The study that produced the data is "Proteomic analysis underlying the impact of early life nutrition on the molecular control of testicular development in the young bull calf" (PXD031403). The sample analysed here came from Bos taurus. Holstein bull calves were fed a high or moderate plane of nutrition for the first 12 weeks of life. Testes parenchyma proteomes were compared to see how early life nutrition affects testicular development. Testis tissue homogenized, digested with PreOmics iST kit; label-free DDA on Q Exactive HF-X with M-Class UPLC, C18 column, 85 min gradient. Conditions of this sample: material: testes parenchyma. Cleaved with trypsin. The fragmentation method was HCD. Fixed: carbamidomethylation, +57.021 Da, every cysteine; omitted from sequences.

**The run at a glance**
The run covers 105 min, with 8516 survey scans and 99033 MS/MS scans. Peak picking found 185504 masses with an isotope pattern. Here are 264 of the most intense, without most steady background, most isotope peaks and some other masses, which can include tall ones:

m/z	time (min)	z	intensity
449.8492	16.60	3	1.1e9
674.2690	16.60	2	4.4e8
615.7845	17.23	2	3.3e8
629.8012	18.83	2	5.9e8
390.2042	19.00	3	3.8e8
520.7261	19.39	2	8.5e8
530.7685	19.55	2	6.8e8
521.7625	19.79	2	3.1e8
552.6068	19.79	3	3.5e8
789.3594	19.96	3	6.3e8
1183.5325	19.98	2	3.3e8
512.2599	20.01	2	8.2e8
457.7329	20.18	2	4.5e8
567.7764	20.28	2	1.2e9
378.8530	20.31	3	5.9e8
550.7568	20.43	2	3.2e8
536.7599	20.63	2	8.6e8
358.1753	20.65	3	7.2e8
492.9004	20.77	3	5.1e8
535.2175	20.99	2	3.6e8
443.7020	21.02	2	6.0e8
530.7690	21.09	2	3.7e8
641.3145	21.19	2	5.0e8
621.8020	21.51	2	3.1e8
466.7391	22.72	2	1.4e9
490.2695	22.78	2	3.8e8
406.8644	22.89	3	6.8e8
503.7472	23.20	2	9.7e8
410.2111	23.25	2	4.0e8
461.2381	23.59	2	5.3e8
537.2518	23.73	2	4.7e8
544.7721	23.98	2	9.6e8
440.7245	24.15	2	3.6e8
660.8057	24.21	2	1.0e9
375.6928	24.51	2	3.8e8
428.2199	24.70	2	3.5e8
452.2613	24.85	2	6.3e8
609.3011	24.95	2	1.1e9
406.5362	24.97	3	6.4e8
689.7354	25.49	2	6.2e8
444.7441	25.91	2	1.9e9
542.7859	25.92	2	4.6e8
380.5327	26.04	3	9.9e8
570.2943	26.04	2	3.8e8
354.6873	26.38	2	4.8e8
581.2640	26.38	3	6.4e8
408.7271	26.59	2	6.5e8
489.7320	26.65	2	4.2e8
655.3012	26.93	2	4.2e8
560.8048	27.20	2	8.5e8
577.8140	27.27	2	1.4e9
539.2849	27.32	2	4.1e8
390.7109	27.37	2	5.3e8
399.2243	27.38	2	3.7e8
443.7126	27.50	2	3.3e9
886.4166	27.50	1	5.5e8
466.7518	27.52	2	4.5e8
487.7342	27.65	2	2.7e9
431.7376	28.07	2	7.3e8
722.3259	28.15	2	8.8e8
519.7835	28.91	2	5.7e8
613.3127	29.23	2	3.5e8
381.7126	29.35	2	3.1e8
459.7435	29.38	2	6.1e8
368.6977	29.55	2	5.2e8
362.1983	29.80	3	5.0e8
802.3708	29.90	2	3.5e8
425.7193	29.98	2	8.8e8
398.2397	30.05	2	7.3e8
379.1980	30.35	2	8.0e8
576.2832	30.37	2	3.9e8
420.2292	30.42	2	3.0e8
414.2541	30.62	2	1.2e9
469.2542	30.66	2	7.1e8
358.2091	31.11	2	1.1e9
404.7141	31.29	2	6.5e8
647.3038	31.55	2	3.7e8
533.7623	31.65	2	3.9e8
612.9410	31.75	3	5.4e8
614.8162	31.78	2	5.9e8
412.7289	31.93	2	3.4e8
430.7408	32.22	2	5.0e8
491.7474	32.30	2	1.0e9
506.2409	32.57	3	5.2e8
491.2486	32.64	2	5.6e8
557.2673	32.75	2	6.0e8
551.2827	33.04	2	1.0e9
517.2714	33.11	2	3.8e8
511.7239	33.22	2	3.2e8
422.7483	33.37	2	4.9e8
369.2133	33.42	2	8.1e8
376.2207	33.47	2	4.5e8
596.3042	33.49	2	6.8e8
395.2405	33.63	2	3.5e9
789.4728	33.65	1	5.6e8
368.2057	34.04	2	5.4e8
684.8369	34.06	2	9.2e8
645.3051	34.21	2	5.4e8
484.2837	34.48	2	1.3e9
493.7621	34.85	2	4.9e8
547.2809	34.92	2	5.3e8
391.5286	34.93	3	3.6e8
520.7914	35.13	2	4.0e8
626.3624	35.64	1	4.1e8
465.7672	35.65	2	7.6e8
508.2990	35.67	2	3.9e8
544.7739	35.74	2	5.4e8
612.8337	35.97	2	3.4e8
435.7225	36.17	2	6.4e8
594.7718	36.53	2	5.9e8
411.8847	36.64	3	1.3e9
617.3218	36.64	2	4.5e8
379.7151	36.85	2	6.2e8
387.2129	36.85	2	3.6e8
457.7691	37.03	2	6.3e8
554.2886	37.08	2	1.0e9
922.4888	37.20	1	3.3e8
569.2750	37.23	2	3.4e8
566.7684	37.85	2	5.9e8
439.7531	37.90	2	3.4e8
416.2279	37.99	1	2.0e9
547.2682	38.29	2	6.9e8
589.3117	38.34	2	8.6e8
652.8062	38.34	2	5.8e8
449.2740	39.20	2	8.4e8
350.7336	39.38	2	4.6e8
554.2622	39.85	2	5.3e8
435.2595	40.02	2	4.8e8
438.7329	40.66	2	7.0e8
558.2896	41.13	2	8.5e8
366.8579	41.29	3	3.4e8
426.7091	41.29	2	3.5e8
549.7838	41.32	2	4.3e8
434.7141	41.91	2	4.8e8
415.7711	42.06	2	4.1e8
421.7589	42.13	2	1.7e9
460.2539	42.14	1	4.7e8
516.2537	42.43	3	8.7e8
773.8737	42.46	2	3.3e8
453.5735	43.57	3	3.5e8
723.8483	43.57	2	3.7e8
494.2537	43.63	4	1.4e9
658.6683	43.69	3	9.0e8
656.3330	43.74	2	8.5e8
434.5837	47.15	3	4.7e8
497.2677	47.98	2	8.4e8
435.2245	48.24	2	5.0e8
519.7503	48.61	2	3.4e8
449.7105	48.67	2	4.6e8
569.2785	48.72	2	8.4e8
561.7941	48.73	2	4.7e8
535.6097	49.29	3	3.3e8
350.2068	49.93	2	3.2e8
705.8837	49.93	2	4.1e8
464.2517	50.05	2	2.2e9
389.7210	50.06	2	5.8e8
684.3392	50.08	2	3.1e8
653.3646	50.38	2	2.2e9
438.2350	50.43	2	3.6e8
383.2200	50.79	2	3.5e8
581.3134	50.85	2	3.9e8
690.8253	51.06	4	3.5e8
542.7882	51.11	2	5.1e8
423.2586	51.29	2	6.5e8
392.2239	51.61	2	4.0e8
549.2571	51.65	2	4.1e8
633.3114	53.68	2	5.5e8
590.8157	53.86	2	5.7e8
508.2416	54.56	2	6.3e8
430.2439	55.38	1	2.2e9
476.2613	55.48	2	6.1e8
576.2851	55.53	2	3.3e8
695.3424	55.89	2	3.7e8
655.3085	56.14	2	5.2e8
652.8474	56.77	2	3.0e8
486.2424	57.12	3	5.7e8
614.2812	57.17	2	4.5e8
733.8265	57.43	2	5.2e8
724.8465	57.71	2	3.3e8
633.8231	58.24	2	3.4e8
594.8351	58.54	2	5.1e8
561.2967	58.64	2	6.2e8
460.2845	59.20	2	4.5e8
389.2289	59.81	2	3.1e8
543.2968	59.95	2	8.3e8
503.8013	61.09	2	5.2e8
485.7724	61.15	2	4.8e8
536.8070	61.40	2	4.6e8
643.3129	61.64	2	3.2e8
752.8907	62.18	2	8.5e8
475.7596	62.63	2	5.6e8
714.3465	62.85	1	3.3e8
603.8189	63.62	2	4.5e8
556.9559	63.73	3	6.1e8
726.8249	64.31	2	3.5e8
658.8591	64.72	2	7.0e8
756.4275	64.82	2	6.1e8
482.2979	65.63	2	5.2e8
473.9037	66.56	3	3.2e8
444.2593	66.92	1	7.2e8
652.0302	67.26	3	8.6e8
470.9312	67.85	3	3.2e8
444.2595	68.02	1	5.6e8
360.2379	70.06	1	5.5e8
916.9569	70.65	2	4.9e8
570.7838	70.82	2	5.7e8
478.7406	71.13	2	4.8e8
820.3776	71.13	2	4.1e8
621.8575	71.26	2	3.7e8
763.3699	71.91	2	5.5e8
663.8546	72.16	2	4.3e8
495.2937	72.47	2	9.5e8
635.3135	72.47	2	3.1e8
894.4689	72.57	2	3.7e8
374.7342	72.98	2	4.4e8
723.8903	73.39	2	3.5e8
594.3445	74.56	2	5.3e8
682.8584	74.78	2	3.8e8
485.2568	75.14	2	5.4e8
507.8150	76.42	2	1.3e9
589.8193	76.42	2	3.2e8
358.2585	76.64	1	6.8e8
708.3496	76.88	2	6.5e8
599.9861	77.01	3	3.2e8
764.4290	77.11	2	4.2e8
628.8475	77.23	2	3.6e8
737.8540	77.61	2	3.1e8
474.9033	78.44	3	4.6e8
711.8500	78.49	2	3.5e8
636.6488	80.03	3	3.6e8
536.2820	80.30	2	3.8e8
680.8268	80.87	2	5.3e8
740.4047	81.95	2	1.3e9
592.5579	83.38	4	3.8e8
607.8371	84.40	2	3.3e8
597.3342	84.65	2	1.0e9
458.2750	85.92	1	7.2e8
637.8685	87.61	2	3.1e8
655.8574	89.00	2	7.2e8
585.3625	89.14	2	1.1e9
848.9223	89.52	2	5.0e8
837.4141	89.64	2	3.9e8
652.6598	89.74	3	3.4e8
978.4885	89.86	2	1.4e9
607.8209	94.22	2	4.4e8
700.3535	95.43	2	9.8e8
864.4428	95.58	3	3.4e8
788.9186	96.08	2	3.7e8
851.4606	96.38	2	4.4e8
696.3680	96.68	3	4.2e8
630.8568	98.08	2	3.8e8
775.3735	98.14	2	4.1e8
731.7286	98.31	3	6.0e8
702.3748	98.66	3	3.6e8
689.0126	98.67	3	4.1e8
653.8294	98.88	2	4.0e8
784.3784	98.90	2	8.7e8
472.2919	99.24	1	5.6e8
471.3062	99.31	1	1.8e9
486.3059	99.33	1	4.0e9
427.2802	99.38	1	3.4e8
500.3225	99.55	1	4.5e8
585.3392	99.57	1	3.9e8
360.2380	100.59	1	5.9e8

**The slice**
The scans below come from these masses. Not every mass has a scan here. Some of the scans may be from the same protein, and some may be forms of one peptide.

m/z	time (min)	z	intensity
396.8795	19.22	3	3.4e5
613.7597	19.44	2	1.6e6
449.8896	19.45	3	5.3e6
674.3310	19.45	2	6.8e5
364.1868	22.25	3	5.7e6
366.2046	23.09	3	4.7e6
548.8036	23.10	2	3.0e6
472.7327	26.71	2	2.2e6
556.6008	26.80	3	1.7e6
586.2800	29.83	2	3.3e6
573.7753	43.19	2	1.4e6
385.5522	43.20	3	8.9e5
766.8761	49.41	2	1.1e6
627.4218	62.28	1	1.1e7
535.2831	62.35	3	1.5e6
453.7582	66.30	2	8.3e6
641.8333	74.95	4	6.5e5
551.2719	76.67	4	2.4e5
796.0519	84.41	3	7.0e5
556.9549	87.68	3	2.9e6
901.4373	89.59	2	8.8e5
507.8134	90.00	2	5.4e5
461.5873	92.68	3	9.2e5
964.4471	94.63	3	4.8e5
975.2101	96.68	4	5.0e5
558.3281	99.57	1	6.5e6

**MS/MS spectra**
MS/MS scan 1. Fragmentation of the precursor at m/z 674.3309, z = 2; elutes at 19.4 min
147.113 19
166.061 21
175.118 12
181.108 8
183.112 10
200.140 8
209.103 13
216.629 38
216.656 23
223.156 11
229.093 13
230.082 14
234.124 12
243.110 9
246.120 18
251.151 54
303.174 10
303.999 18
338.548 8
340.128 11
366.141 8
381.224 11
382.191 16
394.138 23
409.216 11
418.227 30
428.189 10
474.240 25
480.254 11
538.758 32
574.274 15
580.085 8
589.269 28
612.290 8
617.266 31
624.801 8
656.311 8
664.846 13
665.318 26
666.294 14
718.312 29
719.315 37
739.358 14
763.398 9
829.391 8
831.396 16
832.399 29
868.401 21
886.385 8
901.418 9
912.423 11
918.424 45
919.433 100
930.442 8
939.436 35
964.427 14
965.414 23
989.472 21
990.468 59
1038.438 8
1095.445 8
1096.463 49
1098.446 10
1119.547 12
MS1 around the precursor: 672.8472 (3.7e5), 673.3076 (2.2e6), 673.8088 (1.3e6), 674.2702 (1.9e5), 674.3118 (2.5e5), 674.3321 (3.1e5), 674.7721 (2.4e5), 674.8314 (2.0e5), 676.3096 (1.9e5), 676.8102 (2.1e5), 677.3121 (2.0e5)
Fragment annotation:
y1+: 147.113
b2-H2O+: 183.112
a4+: 381.224
b4+: 409.216
y4+: 418.227
b5+: 480.254
y10++: 538.758
y11++: 574.274
y12++: 624.801
p-H2O++: 665.318
y7+: 739.358
b8+: 829.391
y8+: 868.401
b9-H2O+: 912.423
b9+: 930.442
y9+: 939.436
Putative IDs:
  VTAHAEGYTPSSK, probability 99%
Protein: Adipocyte enhancer-binding protein 1 (AEBP1, F1N1C7)

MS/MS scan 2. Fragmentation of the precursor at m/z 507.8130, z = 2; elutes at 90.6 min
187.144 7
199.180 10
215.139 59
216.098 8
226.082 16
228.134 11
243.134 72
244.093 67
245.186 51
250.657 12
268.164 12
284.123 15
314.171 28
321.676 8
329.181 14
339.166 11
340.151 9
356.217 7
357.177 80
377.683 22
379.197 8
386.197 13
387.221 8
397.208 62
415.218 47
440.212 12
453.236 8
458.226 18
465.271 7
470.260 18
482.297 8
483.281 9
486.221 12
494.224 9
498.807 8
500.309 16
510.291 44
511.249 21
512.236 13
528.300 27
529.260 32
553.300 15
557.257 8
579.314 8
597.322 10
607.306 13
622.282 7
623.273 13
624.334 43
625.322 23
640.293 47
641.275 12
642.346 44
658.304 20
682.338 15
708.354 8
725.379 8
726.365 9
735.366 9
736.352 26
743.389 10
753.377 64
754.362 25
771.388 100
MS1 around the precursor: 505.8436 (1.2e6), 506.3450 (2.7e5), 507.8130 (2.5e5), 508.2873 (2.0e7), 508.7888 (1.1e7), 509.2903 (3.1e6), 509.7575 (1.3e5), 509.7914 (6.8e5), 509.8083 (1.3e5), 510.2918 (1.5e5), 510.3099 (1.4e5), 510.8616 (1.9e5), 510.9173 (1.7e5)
Fragment annotation:
b3-H2O+: 284.123
int(ELL): 356.217
a4+: 387.221
b4-H2O+: 397.208
b4+: 415.218
int(ELLN): 470.260
p-H2O++: 498.807
a5+: 500.309
b5-H2O+: 510.291
b5+: 528.300
b6-H2O+: 624.334
b6-NH3+: 625.322
b6+: 642.346
Putative IDs:
  ATELLNLLK, probability 80%
  other, probability 20%
Protein: Adaptor related protein complex 5 subunit zeta 1 (AP5Z1, A0AAA9TCS9), if the peptide is right

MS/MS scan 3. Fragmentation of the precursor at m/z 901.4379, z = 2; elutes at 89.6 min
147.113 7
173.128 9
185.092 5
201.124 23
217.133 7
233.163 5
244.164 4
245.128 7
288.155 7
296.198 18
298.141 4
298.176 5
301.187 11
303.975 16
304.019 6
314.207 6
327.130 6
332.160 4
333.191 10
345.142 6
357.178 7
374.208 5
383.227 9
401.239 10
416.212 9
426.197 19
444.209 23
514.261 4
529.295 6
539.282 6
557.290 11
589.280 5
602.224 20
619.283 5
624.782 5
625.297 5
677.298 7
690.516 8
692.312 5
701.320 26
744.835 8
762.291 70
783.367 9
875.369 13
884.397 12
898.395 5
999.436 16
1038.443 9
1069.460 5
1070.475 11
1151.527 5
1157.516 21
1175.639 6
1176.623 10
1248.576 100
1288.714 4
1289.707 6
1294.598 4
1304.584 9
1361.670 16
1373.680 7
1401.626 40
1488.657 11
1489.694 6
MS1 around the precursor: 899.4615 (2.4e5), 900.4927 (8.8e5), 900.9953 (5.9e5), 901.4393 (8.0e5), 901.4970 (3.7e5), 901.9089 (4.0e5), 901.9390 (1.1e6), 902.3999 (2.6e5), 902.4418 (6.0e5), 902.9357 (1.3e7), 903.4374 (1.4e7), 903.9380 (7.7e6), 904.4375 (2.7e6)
Fragment annotation:
y1+: 147.113
a2+: 173.128
b2+: 201.124
int(SLS): 288.155
b3-H2O+: 296.198
int(LSP): 298.176
b3+: 314.207
int(SPF): 332.160
y2+: 333.191
b4-H2O+: 383.227
b4+: 401.239
y4+: 625.297
y12-H2O++: 692.312
y12++: 701.320
y13++: 744.835
y6+: 783.367
y7+: 898.395
y8+: 999.436
y9+: 1070.475
y10+: 1157.516
y11+: 1304.584
y12+: 1401.626
y13+: 1488.657
Putative IDs:
  ISLSPFSATDSAYEWK, probability 99%
Protein: Endoribonuclease Dicer (DICER1, Q6TUI4)

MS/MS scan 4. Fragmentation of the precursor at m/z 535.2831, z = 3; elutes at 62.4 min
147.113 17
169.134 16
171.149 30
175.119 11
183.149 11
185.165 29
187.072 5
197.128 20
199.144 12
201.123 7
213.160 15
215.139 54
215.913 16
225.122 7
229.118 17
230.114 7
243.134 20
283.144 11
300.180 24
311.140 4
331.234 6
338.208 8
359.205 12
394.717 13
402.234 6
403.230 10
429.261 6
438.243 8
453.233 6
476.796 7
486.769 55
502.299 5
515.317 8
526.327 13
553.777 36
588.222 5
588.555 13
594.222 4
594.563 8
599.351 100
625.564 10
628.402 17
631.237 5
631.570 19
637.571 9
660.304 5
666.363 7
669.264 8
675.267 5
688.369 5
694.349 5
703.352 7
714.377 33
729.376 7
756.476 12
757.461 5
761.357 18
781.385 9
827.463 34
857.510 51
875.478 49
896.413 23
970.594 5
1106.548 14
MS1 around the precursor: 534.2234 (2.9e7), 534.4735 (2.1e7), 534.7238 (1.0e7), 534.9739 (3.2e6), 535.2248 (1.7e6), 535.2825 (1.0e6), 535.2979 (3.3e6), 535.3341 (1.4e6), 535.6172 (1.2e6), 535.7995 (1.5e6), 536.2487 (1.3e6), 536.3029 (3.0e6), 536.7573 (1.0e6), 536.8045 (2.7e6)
Fragment annotation:
y1+: 147.113
a2+: 171.149
b2+: 199.144
y9++: 553.777
y5+: 666.363
y12-H2O++: 694.349
y12++: 703.352
y6+: 781.385
y7+: 896.413
y9+: 1106.548
Putative IDs:
  VVEGLPIN[Deamidated]DFSREK, probability 85%
  other, probability 15%
Protein: Malate dehydrogenase, cytoplasmic (MDH1, Q3T145)

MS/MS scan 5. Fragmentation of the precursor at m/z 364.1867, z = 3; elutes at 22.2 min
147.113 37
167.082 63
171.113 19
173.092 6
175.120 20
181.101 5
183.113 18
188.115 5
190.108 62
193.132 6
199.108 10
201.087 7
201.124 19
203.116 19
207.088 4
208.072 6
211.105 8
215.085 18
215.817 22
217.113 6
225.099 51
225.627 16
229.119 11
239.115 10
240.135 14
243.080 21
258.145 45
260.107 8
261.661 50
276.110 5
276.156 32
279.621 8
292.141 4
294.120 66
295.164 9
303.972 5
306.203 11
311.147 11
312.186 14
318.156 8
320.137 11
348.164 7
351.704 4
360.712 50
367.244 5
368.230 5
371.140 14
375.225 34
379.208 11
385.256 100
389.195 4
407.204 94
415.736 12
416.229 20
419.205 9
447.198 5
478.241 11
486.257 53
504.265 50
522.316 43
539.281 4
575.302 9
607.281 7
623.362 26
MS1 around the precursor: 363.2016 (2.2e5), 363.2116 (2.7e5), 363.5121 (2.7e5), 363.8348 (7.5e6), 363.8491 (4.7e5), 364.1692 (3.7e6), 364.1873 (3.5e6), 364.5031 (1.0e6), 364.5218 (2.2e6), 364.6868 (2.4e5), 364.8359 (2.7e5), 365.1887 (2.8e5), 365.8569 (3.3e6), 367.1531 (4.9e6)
Fragment annotation: -
Putative IDs: unidentified

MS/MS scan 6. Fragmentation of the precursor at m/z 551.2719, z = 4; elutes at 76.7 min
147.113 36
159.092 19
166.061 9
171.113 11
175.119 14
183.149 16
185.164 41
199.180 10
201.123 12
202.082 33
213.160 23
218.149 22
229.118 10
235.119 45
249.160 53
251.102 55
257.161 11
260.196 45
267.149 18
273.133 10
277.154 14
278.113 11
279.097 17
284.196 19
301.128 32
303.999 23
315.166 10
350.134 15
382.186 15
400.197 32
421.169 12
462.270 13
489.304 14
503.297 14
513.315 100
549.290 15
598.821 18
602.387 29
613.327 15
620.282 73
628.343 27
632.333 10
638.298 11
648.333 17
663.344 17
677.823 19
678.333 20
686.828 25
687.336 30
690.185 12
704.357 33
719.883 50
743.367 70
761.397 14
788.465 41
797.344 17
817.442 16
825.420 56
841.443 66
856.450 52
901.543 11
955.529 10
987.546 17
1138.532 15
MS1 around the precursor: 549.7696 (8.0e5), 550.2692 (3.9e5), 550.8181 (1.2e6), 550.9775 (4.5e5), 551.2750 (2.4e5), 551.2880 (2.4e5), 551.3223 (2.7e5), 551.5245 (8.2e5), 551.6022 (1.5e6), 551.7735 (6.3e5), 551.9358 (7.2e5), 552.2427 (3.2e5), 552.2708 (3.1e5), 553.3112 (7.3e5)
Fragment annotation:
y1+: 147.113
imm(W): 159.092
y2-NH3+: 201.123
y2+: 218.149
a2+: 273.133
b2+: 301.128
b3-H2O+: 382.186
b3+: 400.197
y4+: 503.297
b5+: 620.282
y5+: 632.333
y10++: 638.298
y11-H2O++: 677.823
y11++: 686.828
y12++: 743.367
y9+: 1138.532
Putative IDs:
  HYVYGPIPHTFEEEWVAK, probability 99%
Protein: Cytochrome c oxidase subunit 4 isoform 1, mitochondrial (COX4I1, P00423)

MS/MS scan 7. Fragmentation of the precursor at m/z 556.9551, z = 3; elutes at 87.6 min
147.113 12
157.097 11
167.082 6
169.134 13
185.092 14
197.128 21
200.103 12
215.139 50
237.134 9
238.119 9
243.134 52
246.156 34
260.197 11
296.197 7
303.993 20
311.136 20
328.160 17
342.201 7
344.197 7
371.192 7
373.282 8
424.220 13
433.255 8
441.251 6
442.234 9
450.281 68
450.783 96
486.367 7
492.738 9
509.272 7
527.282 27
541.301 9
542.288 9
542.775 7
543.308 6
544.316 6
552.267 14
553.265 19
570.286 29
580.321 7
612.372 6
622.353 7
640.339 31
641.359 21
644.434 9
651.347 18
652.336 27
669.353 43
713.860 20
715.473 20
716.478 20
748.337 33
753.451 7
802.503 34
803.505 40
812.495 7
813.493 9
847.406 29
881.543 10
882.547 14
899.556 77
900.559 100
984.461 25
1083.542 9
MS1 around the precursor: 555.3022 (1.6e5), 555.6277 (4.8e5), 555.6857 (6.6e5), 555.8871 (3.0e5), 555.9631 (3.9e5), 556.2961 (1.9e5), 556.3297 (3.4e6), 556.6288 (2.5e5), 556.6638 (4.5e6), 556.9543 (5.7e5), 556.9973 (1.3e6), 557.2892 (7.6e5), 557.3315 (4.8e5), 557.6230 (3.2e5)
Fragment annotation:
a2+: 215.139
y4++: 238.119
b2+: 243.134
y2+: 246.156
int(PVV): 296.197
int(FPV): 344.197
int(PVVH): 433.255
y8++: 492.738
y11++: 640.339
y12++: 713.860
y6+: 748.337
y7+: 847.406
y8+: 984.461
y9+: 1083.542
Putative IDs:
  LEFPVVHVSWNDAR, probability 99%
Protein: Inactive C-alpha-formylglycine-generating enzyme 2 (SUMF2, Q58CP2)
Probable co-eluting peptide: QAQIEVVPSASALIIK/3 at m/z 556.33, with y1+ 147.113, b2+ 200.103, y2+ 260.197, b3+ 328.160, y3+ 373.282, y4+ 486.367, b5+ 570.286, y6+ 644.434, b6+ 669.353, y7+ 715.473, y8+ 802.503, y9+ 899.556

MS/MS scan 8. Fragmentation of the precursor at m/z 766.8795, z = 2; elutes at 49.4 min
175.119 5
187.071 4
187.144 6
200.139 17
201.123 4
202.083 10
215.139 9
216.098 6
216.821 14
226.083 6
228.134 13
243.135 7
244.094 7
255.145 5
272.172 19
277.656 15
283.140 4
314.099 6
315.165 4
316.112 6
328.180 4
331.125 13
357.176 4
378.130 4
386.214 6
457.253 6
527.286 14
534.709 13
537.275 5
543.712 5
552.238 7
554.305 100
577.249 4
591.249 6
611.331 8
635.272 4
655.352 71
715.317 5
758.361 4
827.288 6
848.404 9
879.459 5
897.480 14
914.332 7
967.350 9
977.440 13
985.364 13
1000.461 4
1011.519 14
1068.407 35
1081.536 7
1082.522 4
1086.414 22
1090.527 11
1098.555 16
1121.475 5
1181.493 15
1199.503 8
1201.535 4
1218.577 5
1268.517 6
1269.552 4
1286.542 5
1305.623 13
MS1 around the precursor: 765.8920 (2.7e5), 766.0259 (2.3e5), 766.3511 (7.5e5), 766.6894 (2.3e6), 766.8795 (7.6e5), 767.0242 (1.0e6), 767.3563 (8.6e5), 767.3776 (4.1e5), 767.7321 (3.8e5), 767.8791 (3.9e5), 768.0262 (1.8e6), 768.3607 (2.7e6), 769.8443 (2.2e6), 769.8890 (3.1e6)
Fragment annotation:
a2+: 200.139
b2+: 228.134
b3+: 315.165
p-NH3++: 758.361
y7+: 848.404
y8+: 977.440
y9+: 1090.527
y10+: 1218.577
b11-H2O+: 1269.552
y11+: 1305.623
Putative IDs:
  NLSQLESEEEQVK, probability 90%
Protein: Ubiquitin carboxyl-terminal hydrolase 40 (USP40, A0A3Q1LLS6)
Probable co-eluting peptide: DAEVHCDSATISNELTPANPR/3 at m/z 766.36, with y1+ 175.119, b2+ 187.071, y2+ 272.172, b3+ 316.112, y3+ 386.214, y4+ 457.253, b5+ 552.238, y5+ 554.305, y6+ 655.352, y8+ 897.480, b8+ 914.332, b9+ 985.364, y9+ 1011.519, b10+ 1086.414, y10+ 1098.555, b11+ 1199.503

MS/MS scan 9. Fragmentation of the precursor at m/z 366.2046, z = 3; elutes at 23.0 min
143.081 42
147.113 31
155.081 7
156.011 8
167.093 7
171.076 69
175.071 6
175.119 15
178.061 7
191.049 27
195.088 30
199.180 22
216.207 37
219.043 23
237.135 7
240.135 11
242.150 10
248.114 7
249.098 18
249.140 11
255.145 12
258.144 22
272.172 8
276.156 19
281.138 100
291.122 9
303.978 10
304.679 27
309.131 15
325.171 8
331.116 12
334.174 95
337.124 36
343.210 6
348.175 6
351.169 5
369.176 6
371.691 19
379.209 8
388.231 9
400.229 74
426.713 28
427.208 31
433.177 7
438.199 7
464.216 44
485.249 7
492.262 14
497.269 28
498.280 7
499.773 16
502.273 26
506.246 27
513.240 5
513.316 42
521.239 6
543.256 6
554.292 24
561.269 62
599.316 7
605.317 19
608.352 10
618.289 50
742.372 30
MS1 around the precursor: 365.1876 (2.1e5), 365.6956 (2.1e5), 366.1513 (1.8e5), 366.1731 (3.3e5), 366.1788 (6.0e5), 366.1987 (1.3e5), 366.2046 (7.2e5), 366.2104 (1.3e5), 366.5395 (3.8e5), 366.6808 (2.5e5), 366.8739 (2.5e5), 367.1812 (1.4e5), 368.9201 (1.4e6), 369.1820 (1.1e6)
Fragment annotation:
y1+: 147.113
a2+: 199.180
y2-H2O+: 258.144
y2+: 276.156
y6++: 371.691
y7-H2O++: 426.713
y7-NH3++: 427.208
y8++: 492.262
y4+: 506.246
y5+: 605.317
y6+: 742.372
Putative IDs:
  LLQHVTEEK, probability 99%
Protein: Ribonuclease H2 subunit B (RNASEH2B, Q3ZBI3)

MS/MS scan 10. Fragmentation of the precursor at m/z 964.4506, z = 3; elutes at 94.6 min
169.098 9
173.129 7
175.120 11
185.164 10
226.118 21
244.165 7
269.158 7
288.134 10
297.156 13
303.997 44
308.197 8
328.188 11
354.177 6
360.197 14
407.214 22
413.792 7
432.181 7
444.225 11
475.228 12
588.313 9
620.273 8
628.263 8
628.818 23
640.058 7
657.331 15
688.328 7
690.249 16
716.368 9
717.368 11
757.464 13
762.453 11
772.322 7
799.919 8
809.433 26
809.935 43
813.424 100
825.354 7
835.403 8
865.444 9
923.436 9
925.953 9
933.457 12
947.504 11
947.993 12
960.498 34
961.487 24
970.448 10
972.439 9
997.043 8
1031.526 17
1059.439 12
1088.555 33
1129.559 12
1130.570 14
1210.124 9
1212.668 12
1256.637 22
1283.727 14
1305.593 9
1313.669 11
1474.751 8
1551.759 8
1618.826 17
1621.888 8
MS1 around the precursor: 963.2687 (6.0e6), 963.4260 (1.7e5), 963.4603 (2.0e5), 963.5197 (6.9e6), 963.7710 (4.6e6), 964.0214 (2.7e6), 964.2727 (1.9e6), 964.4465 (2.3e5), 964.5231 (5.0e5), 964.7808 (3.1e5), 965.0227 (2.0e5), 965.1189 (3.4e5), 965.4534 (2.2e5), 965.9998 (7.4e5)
Fragment annotation:
int(PA): 169.098
y1+: 175.120
int(PQ): 226.118
b2+: 288.134
int(AGPA): 297.156
y4+: 360.197
y9++: 407.214
b4+: 432.181
int(PAGAF): 444.225
y5+: 475.228
y6+: 588.313
y14++: 628.818
y15++: 657.331
y8+: 716.368
b7+: 772.322
y9+: 813.424
b8-H2O+: 825.354
y10+: 960.498
y11+: 1031.526
b10+: 1059.439
y12+: 1088.555
y14+: 1256.637
b12+: 1305.593
y15+: 1313.669
Putative IDs:
  TWGSPQDATDFVSDAGPAGAFPGALDGGAR, probability 99%
Protein: Ubiquitin carboxyl-terminal hydrolase 10 (USP10, A5PJS6)

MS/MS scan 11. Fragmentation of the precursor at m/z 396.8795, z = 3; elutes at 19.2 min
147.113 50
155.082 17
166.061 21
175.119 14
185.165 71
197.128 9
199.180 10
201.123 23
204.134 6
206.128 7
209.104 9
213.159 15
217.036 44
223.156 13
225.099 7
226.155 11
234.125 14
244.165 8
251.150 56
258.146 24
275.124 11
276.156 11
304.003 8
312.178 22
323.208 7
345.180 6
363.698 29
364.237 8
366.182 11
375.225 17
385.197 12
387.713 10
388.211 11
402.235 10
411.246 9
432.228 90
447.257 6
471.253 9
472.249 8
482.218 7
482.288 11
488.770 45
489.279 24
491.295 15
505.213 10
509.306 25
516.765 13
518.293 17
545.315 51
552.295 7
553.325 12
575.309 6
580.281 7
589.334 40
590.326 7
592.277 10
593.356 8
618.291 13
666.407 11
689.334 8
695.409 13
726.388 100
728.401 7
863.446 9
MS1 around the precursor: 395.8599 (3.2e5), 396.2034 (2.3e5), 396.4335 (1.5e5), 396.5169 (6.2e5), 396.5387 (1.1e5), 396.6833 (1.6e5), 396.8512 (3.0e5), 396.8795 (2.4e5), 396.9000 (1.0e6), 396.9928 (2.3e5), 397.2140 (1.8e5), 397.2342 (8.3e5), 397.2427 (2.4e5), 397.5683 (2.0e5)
Fragment annotation:
y1+: 175.119
y3++: 206.128
y2+: 312.178
y7++: 402.235
y3+: 411.246
y4+: 482.288
b5-H2O+: 505.213
y5+: 553.325
y6+: 666.407
b7-H2O+: 689.334
Putative IDs:
  EANAHLAAVHR, probability 90%
Protein: Vimentin-type intermediate filament-associated coiled-coil protein (VMAC, A7YWC8)
Probable co-eluting peptide: VLLHHAANSVK/3 at m/z 396.90, with y1+ 147.113, b2+ 213.159, y4+ 447.257, y5+ 518.293, y6+ 589.334, y7+ 726.388, y8+ 863.446

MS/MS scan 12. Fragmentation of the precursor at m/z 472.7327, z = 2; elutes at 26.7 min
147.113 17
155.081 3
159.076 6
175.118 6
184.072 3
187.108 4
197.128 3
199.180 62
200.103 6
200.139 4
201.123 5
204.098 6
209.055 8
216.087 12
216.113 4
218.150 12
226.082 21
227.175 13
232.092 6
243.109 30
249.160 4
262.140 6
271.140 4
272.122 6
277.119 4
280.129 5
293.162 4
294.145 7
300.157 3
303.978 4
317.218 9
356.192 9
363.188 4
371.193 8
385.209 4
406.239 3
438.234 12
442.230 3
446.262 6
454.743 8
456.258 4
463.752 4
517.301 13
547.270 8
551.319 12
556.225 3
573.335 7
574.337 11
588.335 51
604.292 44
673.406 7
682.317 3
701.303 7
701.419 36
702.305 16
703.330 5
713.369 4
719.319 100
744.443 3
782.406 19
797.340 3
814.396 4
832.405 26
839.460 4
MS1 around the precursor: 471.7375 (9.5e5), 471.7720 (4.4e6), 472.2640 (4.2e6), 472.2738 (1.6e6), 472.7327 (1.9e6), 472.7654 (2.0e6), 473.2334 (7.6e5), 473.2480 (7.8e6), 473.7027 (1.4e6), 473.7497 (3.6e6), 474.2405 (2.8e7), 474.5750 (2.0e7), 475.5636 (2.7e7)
Fragment annotation: -
Putative IDs: unidentified
Some peaks fit a peptide that may have been co-isolated: NQIAAEVAK/2 at m/z 472.26, with y1+ 147.113, y2+ 218.150, b2+ 243.109, y3+ 317.218, b3+ 356.192, y4+ 446.262, y5+ 517.301, y6+ 588.335, y7+ 701.419

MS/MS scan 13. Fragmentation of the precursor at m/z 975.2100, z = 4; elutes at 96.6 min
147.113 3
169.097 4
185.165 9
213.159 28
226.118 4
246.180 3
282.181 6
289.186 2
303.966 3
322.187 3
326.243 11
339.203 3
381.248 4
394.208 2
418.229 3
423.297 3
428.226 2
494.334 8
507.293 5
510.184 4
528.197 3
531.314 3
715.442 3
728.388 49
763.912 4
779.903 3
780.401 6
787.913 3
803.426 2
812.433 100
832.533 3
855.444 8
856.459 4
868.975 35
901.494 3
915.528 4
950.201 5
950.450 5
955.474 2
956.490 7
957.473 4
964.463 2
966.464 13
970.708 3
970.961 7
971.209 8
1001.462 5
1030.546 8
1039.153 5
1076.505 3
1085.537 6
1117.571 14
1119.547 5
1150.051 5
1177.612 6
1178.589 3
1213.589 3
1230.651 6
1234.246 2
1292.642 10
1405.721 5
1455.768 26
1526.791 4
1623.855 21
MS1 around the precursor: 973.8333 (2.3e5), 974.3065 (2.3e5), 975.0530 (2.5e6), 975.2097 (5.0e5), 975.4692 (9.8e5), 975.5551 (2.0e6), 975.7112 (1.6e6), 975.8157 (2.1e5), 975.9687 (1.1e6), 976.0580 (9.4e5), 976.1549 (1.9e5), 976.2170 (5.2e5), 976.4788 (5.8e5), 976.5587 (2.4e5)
Fragment annotation:
y2+: 322.187
y7++: 428.226
y7+: 855.444
y8+: 956.490
p-H2O++++: 970.708
p-NH3++++: 970.961
p-NH3++++ isotope: 971.209
y30+++: 1076.505
y9+: 1085.537
y10+: 1213.589
Putative IDs:
  TPSQEQLLAAAMAAARGEDEEEVSEAQETPDHAIFR, probability 60%
  other, probability 40%
Protein: Adipocyte enhancer-binding protein 1 (AEBP1, F1N1C7), if the peptide is right
Probable co-eluting peptide: LVLPAPQISDAELQEVVK/2 at m/z 975.05, with y1+ 147.113, b2+ 213.159, y2+ 246.180, b3+ 326.243, b4+ 423.297, b5+ 494.334, y10+ 1117.571, y11+ 1230.651, y13+ 1455.768, y15+ 1623.855

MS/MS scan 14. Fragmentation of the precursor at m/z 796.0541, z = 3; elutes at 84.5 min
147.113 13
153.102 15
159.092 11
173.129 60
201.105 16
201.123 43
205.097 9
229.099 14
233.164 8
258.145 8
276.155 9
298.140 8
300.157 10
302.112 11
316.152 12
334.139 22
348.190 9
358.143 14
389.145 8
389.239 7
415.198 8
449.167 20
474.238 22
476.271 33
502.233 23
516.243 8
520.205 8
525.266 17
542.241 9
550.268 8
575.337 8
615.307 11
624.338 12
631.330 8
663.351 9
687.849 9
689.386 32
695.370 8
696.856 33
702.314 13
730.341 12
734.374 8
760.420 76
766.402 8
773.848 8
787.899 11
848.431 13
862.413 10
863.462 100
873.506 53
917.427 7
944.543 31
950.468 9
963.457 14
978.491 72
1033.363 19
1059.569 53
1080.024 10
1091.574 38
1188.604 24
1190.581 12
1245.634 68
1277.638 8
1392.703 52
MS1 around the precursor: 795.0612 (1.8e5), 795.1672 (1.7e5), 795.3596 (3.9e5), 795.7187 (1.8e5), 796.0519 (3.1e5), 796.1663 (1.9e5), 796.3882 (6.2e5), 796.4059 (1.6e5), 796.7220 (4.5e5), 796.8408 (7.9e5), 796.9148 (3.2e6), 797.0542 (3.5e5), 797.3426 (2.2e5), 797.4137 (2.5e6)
Fragment annotation:
a2+: 201.105
b2+: 229.099
b3+: 358.143
b10++: 542.241
y4+: 550.268
y5+: 663.351
y6+: 734.374
y7+: 848.431
b16++: 862.413
y8+: 963.457
y10+: 1190.581
Putative IDs:
  PMEISGTHTEINLDNAIDM[Oxidation]IR, probability 90%
Protein: NAD(P) transhydrogenase, mitochondrial (NNT, P11024)

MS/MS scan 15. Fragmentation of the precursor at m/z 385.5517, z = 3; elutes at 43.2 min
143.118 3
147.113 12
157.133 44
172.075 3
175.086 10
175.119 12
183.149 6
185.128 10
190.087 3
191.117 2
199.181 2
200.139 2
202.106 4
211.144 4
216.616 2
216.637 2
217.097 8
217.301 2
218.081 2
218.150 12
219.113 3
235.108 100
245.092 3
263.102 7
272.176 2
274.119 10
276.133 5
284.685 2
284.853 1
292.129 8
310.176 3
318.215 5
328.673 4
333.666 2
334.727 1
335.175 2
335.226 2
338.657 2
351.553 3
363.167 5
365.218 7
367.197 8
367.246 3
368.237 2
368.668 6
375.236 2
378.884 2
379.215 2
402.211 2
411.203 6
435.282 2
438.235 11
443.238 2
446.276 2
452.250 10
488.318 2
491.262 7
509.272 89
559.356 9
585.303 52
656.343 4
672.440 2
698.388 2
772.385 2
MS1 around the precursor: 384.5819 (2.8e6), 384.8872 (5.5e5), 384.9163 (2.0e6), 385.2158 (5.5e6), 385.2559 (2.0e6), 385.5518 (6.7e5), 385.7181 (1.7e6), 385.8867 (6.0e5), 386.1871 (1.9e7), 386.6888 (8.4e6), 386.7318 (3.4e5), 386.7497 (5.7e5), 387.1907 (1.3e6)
Fragment annotation: -
Putative IDs: unknown

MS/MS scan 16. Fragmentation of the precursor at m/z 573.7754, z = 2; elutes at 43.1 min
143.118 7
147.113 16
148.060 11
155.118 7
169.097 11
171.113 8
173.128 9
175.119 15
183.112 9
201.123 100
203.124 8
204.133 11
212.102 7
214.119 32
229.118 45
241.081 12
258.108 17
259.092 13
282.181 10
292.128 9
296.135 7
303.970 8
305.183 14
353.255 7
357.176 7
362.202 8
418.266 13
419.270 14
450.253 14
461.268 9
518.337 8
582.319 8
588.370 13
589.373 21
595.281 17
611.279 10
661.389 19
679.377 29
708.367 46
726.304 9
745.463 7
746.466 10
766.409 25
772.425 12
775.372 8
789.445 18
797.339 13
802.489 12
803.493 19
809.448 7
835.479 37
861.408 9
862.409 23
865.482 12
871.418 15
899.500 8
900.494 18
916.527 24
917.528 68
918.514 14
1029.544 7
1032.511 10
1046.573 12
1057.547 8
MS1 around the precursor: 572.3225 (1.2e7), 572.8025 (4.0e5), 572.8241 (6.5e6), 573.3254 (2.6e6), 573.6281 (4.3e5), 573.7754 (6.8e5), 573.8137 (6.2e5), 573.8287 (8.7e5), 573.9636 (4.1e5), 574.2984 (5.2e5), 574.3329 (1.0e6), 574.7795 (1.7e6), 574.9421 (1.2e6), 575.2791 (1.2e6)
Fragment annotation:
y1+: 148.060
y2-H2O+: 258.108
y2-NH3+: 259.092
b3+: 296.135
b6+: 595.281
b7+: 708.367
Putative IDs:
  SAHIEGLYQE, probability 90%
Protein: Lipid droplet assembly factor 1 (LDAF1, E1BFE0)

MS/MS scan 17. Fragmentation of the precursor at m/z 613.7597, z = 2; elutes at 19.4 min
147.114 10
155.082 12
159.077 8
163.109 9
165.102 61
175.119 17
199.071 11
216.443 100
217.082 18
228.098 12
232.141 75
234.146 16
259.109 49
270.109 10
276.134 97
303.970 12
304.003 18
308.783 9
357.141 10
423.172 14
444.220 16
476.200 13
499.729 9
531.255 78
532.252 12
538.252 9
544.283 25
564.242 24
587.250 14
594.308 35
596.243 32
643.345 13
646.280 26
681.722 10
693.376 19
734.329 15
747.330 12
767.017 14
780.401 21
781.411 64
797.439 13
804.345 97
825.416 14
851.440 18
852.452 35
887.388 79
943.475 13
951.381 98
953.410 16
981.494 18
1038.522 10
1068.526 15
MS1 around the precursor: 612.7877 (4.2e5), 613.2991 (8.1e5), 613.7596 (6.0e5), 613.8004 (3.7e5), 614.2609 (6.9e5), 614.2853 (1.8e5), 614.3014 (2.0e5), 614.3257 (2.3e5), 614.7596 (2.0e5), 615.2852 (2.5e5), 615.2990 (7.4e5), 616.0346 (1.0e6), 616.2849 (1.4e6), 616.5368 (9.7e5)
Fragment annotation:
int(GT): 159.077
y1+: 175.119
int(TD-H2O): 199.071
int(TD): 217.082
y2+: 232.141
b2-NH3+: 259.109
int(PDG): 270.109
b2+: 276.134
int(SPDG): 357.141
b3+: 423.172
y4+: 444.220
y9++: 476.200
y5+: 531.255
y6+: 646.280
y7+: 747.330
y8+: 804.345
y9-CH4SO+: 887.388
y9+: 951.381
Putative IDs:
  FQM[Oxidation]GTDSPDGR, probability 99%
Protein: Inactive C-alpha-formylglycine-generating enzyme 2 (SUMF2, Q58CP2)

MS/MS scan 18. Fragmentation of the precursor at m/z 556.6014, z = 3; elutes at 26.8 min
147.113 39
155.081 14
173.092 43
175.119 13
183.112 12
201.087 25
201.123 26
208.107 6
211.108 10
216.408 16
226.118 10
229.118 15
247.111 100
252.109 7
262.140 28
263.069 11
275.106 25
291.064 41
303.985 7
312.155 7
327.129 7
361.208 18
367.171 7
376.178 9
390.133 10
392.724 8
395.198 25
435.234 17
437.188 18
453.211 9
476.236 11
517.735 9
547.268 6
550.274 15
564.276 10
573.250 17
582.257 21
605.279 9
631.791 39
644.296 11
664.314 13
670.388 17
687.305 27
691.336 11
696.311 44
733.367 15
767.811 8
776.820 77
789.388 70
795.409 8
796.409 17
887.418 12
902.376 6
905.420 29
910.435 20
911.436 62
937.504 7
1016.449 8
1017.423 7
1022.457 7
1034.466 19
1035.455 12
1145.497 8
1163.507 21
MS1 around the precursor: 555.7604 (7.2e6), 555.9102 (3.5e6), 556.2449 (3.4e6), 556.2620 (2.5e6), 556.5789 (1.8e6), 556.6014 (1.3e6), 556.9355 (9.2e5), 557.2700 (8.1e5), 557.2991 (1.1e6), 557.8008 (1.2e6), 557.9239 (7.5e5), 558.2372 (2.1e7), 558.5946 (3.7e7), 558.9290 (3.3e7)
Fragment annotation:
y1+: 175.119
b2+: 252.109
b7-H2O++: 367.171
b7++: 376.178
y6++: 395.198
y3+: 435.234
b4+: 437.188
b5+: 550.274
y4+: 564.276
b6+: 664.314
y6+: 789.388
Putative IDs:
  NHNALNSQPQEPYR, probability 99%
Protein: Lysosomal alpha-glucosidase (GAA, Q9MYM4)

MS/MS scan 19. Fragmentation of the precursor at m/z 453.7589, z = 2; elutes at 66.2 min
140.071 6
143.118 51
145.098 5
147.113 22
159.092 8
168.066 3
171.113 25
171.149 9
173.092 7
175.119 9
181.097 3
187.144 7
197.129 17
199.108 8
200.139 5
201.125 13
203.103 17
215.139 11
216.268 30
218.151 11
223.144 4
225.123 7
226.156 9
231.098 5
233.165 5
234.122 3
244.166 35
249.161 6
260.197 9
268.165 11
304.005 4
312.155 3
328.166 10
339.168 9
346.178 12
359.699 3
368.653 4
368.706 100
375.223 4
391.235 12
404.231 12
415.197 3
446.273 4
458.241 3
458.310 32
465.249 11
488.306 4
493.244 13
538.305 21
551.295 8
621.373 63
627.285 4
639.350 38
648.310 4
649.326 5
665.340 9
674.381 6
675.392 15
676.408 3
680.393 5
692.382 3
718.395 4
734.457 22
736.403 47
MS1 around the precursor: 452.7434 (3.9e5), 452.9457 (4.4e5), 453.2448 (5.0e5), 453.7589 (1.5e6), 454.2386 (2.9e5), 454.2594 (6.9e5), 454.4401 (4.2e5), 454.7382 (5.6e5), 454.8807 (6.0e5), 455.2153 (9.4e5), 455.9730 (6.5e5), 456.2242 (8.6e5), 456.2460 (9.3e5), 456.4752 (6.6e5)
Fragment annotation:
a2+: 143.118
y1+: 147.113
b2+: 171.113
int(PT-H2O): 181.097
int(VP): 197.129
int(PT): 199.108
y2-H2O+: 226.156
y2+: 244.166
b3+: 268.165
int(PTF-H2O): 328.166
int(PTF): 346.178
y6-H2O++: 359.699
y6++: 368.706
y3+: 391.235
int(PTFF): 493.244
y4+: 538.305
y5+: 639.350
y6-H2O+: 718.395
y6+: 736.403
Putative IDs:
  AVPTFFPK, probability 99%
Protein: Lysosomal alpha-glucosidase (GAA, Q9MYM4)

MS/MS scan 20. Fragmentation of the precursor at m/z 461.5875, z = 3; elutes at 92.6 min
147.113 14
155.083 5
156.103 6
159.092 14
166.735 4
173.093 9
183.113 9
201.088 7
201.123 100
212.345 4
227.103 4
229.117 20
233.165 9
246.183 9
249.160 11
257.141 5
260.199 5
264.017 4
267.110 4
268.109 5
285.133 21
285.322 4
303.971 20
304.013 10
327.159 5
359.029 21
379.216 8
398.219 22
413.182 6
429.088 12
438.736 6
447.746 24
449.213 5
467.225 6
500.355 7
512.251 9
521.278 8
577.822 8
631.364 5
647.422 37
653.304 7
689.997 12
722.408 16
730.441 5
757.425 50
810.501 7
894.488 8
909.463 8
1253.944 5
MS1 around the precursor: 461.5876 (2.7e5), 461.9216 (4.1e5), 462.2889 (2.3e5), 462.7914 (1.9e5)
Fragment annotation:
y1+: 147.113
imm(W): 159.092
a2+: 201.123
int(PE): 227.103
b2+: 229.117
y2+: 246.183
int(FH-CO): 257.141
int(FH): 285.133
y6++: 379.216
int(LFH): 398.219
int(PEW): 413.182
y7-H2O++: 438.736
y7++: 447.746
int(PEWV): 512.251
y8++: 521.278
y9++: 577.822
y6+: 757.425
y7+: 894.488
Putative IDs:
  DLLFHPEWVVK, probability 99%
Protein: Transportin 2 (TNPO2, A0A3Q1MEC9)

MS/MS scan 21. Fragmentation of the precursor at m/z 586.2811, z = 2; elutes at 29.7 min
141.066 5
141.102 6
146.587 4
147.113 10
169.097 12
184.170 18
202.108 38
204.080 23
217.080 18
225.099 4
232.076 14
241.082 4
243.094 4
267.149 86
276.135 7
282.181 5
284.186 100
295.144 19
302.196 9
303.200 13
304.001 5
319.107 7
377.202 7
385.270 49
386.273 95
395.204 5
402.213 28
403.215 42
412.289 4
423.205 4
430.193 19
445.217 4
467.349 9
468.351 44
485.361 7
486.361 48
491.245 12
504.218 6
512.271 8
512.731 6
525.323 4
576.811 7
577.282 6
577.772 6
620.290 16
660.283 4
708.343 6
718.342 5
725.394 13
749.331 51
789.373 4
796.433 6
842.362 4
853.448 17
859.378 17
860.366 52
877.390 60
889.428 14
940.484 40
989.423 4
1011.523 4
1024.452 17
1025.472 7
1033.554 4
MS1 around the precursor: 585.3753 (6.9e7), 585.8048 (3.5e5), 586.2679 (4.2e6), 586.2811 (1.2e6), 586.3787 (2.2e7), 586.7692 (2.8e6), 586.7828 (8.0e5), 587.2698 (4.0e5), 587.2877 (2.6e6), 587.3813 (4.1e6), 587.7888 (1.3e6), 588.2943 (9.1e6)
Fragment annotation:
a2+: 204.080
b2+: 232.076
b3+: 319.107
y5+: 512.271
p-H2O++: 577.282
p-NH3++: 577.772
b7+: 660.283
y7+: 725.394
y8+: 796.433
y9+: 853.448
y10+: 940.484
y11+: 1011.523
Putative IDs:
  CASGAGRPPGEL, probability 90%
Protein: Inactive C-alpha-formylglycine-generating enzyme 2 (SUMF2, Q58CP2)
Probable co-eluting peptide: FFQEENTEK/2 at m/z 586.27, with y1+ 147.113, b2+ 295.144, y3+ 377.202, b3+ 423.205, y4+ 491.245, y5+ 620.290, y6+ 749.331, y7+ 877.390, y8+ 1024.452

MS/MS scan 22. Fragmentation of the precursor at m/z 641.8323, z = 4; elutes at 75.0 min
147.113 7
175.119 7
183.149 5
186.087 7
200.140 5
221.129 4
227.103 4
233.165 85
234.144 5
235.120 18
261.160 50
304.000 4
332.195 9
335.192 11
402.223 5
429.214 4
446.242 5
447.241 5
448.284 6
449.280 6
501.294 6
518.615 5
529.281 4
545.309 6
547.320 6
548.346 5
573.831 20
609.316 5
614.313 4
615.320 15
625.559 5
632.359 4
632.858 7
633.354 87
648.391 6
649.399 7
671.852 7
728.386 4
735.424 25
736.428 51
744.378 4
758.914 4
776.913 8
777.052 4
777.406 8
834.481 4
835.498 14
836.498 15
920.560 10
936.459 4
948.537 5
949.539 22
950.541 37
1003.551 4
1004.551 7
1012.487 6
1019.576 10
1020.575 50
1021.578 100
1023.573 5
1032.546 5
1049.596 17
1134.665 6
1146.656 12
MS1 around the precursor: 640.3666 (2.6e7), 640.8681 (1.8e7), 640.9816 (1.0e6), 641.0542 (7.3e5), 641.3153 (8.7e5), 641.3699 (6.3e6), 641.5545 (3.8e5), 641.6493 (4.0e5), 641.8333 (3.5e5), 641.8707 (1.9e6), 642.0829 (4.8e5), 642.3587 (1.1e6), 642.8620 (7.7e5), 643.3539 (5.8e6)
Fragment annotation:
y1+: 147.113
y13++: 671.852
y14++: 728.386
y15++: 776.913
y9+: 936.459
b9+: 1012.487
Putative IDs:
  VPLEELSEDPIVGHLGTSTEEGKK, probability 60%
  other, probability 40%
Protein: tRNA (guanine-N(7)-)-methyltransferase (METTL1, Q2YDF1), if the peptide is right
Probable co-eluting peptide: FLANVSTVLTSK/2 at m/z 640.37, with y2+ 234.144, b2+ 261.160, b3+ 332.195, y3+ 335.192, b4+ 446.242, b5+ 545.309, y6+ 648.391, y7+ 735.424, y9+ 948.537, y10+ 1019.576

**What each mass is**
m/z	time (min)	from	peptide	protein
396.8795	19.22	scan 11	EANAHLAAVHR	VMAC
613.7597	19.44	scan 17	FQM[Oxidation]GTDSPDGR	SUMF2
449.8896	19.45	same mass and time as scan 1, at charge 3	VTAHAEGYTPSSK	AEBP1
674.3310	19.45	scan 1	VTAHAEGYTPSSK	AEBP1
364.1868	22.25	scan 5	unassigned	-
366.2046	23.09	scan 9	LLQHVTEEK	RNASEH2B
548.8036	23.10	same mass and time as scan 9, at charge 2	LLQHVTEEK	RNASEH2B
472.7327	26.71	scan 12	unassigned	-
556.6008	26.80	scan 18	NHNALNSQPQEPYR	GAA
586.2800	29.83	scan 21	CASGAGRPPGEL	SUMF2
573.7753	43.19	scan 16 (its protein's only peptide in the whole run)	SAHIEGLYQE	LDAF1 (rests on one peptide)
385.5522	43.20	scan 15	unassigned	-
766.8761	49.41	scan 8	NLSQLESEEEQVK	USP40
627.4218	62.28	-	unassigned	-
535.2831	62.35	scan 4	VVEGLPIN[Deamidated]DFSREK	MDH1
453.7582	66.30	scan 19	AVPTFFPK	GAA
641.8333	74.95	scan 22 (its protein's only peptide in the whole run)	VPLEELSEDPIVGHLGTSTEEGKK (uncertain)	METTL1, if the peptide is right (rests on one peptide)
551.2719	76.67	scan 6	HYVYGPIPHTFEEEWVAK	COX4I1
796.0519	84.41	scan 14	PMEISGTHTEINLDNAIDM[Oxidation]IR	NNT
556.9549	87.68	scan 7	LEFPVVHVSWNDAR	SUMF2
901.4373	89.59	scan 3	ISLSPFSATDSAYEWK	DICER1
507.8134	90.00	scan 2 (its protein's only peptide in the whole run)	ATELLNLLK (uncertain)	AP5Z1, if the peptide is right (rests on one peptide)
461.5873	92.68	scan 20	DLLFHPEWVVK	TNPO2
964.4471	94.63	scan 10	TWGSPQDATDFVSDAGPAGAFPGALDGGAR	USP10
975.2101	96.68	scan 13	TPSQEQLLAAAMAAARGEDEEEVSEAQETPDHAIFR (uncertain)	AEBP1, if the peptide is right
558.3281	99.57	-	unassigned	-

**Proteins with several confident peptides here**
- Scans 7, 17 and 21: 3 peptides of Inactive C-alpha-formylglycine-generating enzyme 2 (SUMF2, Q58CP2). These scans cover residues 38-48, 140-153 and 290-301 of its 301 residues.
- Scans 18 and 19: 2 peptides of Lysosomal alpha-glucosidase (GAA, Q9MYM4). These scans cover residues 142-149 and 660-673 of its 937 residues.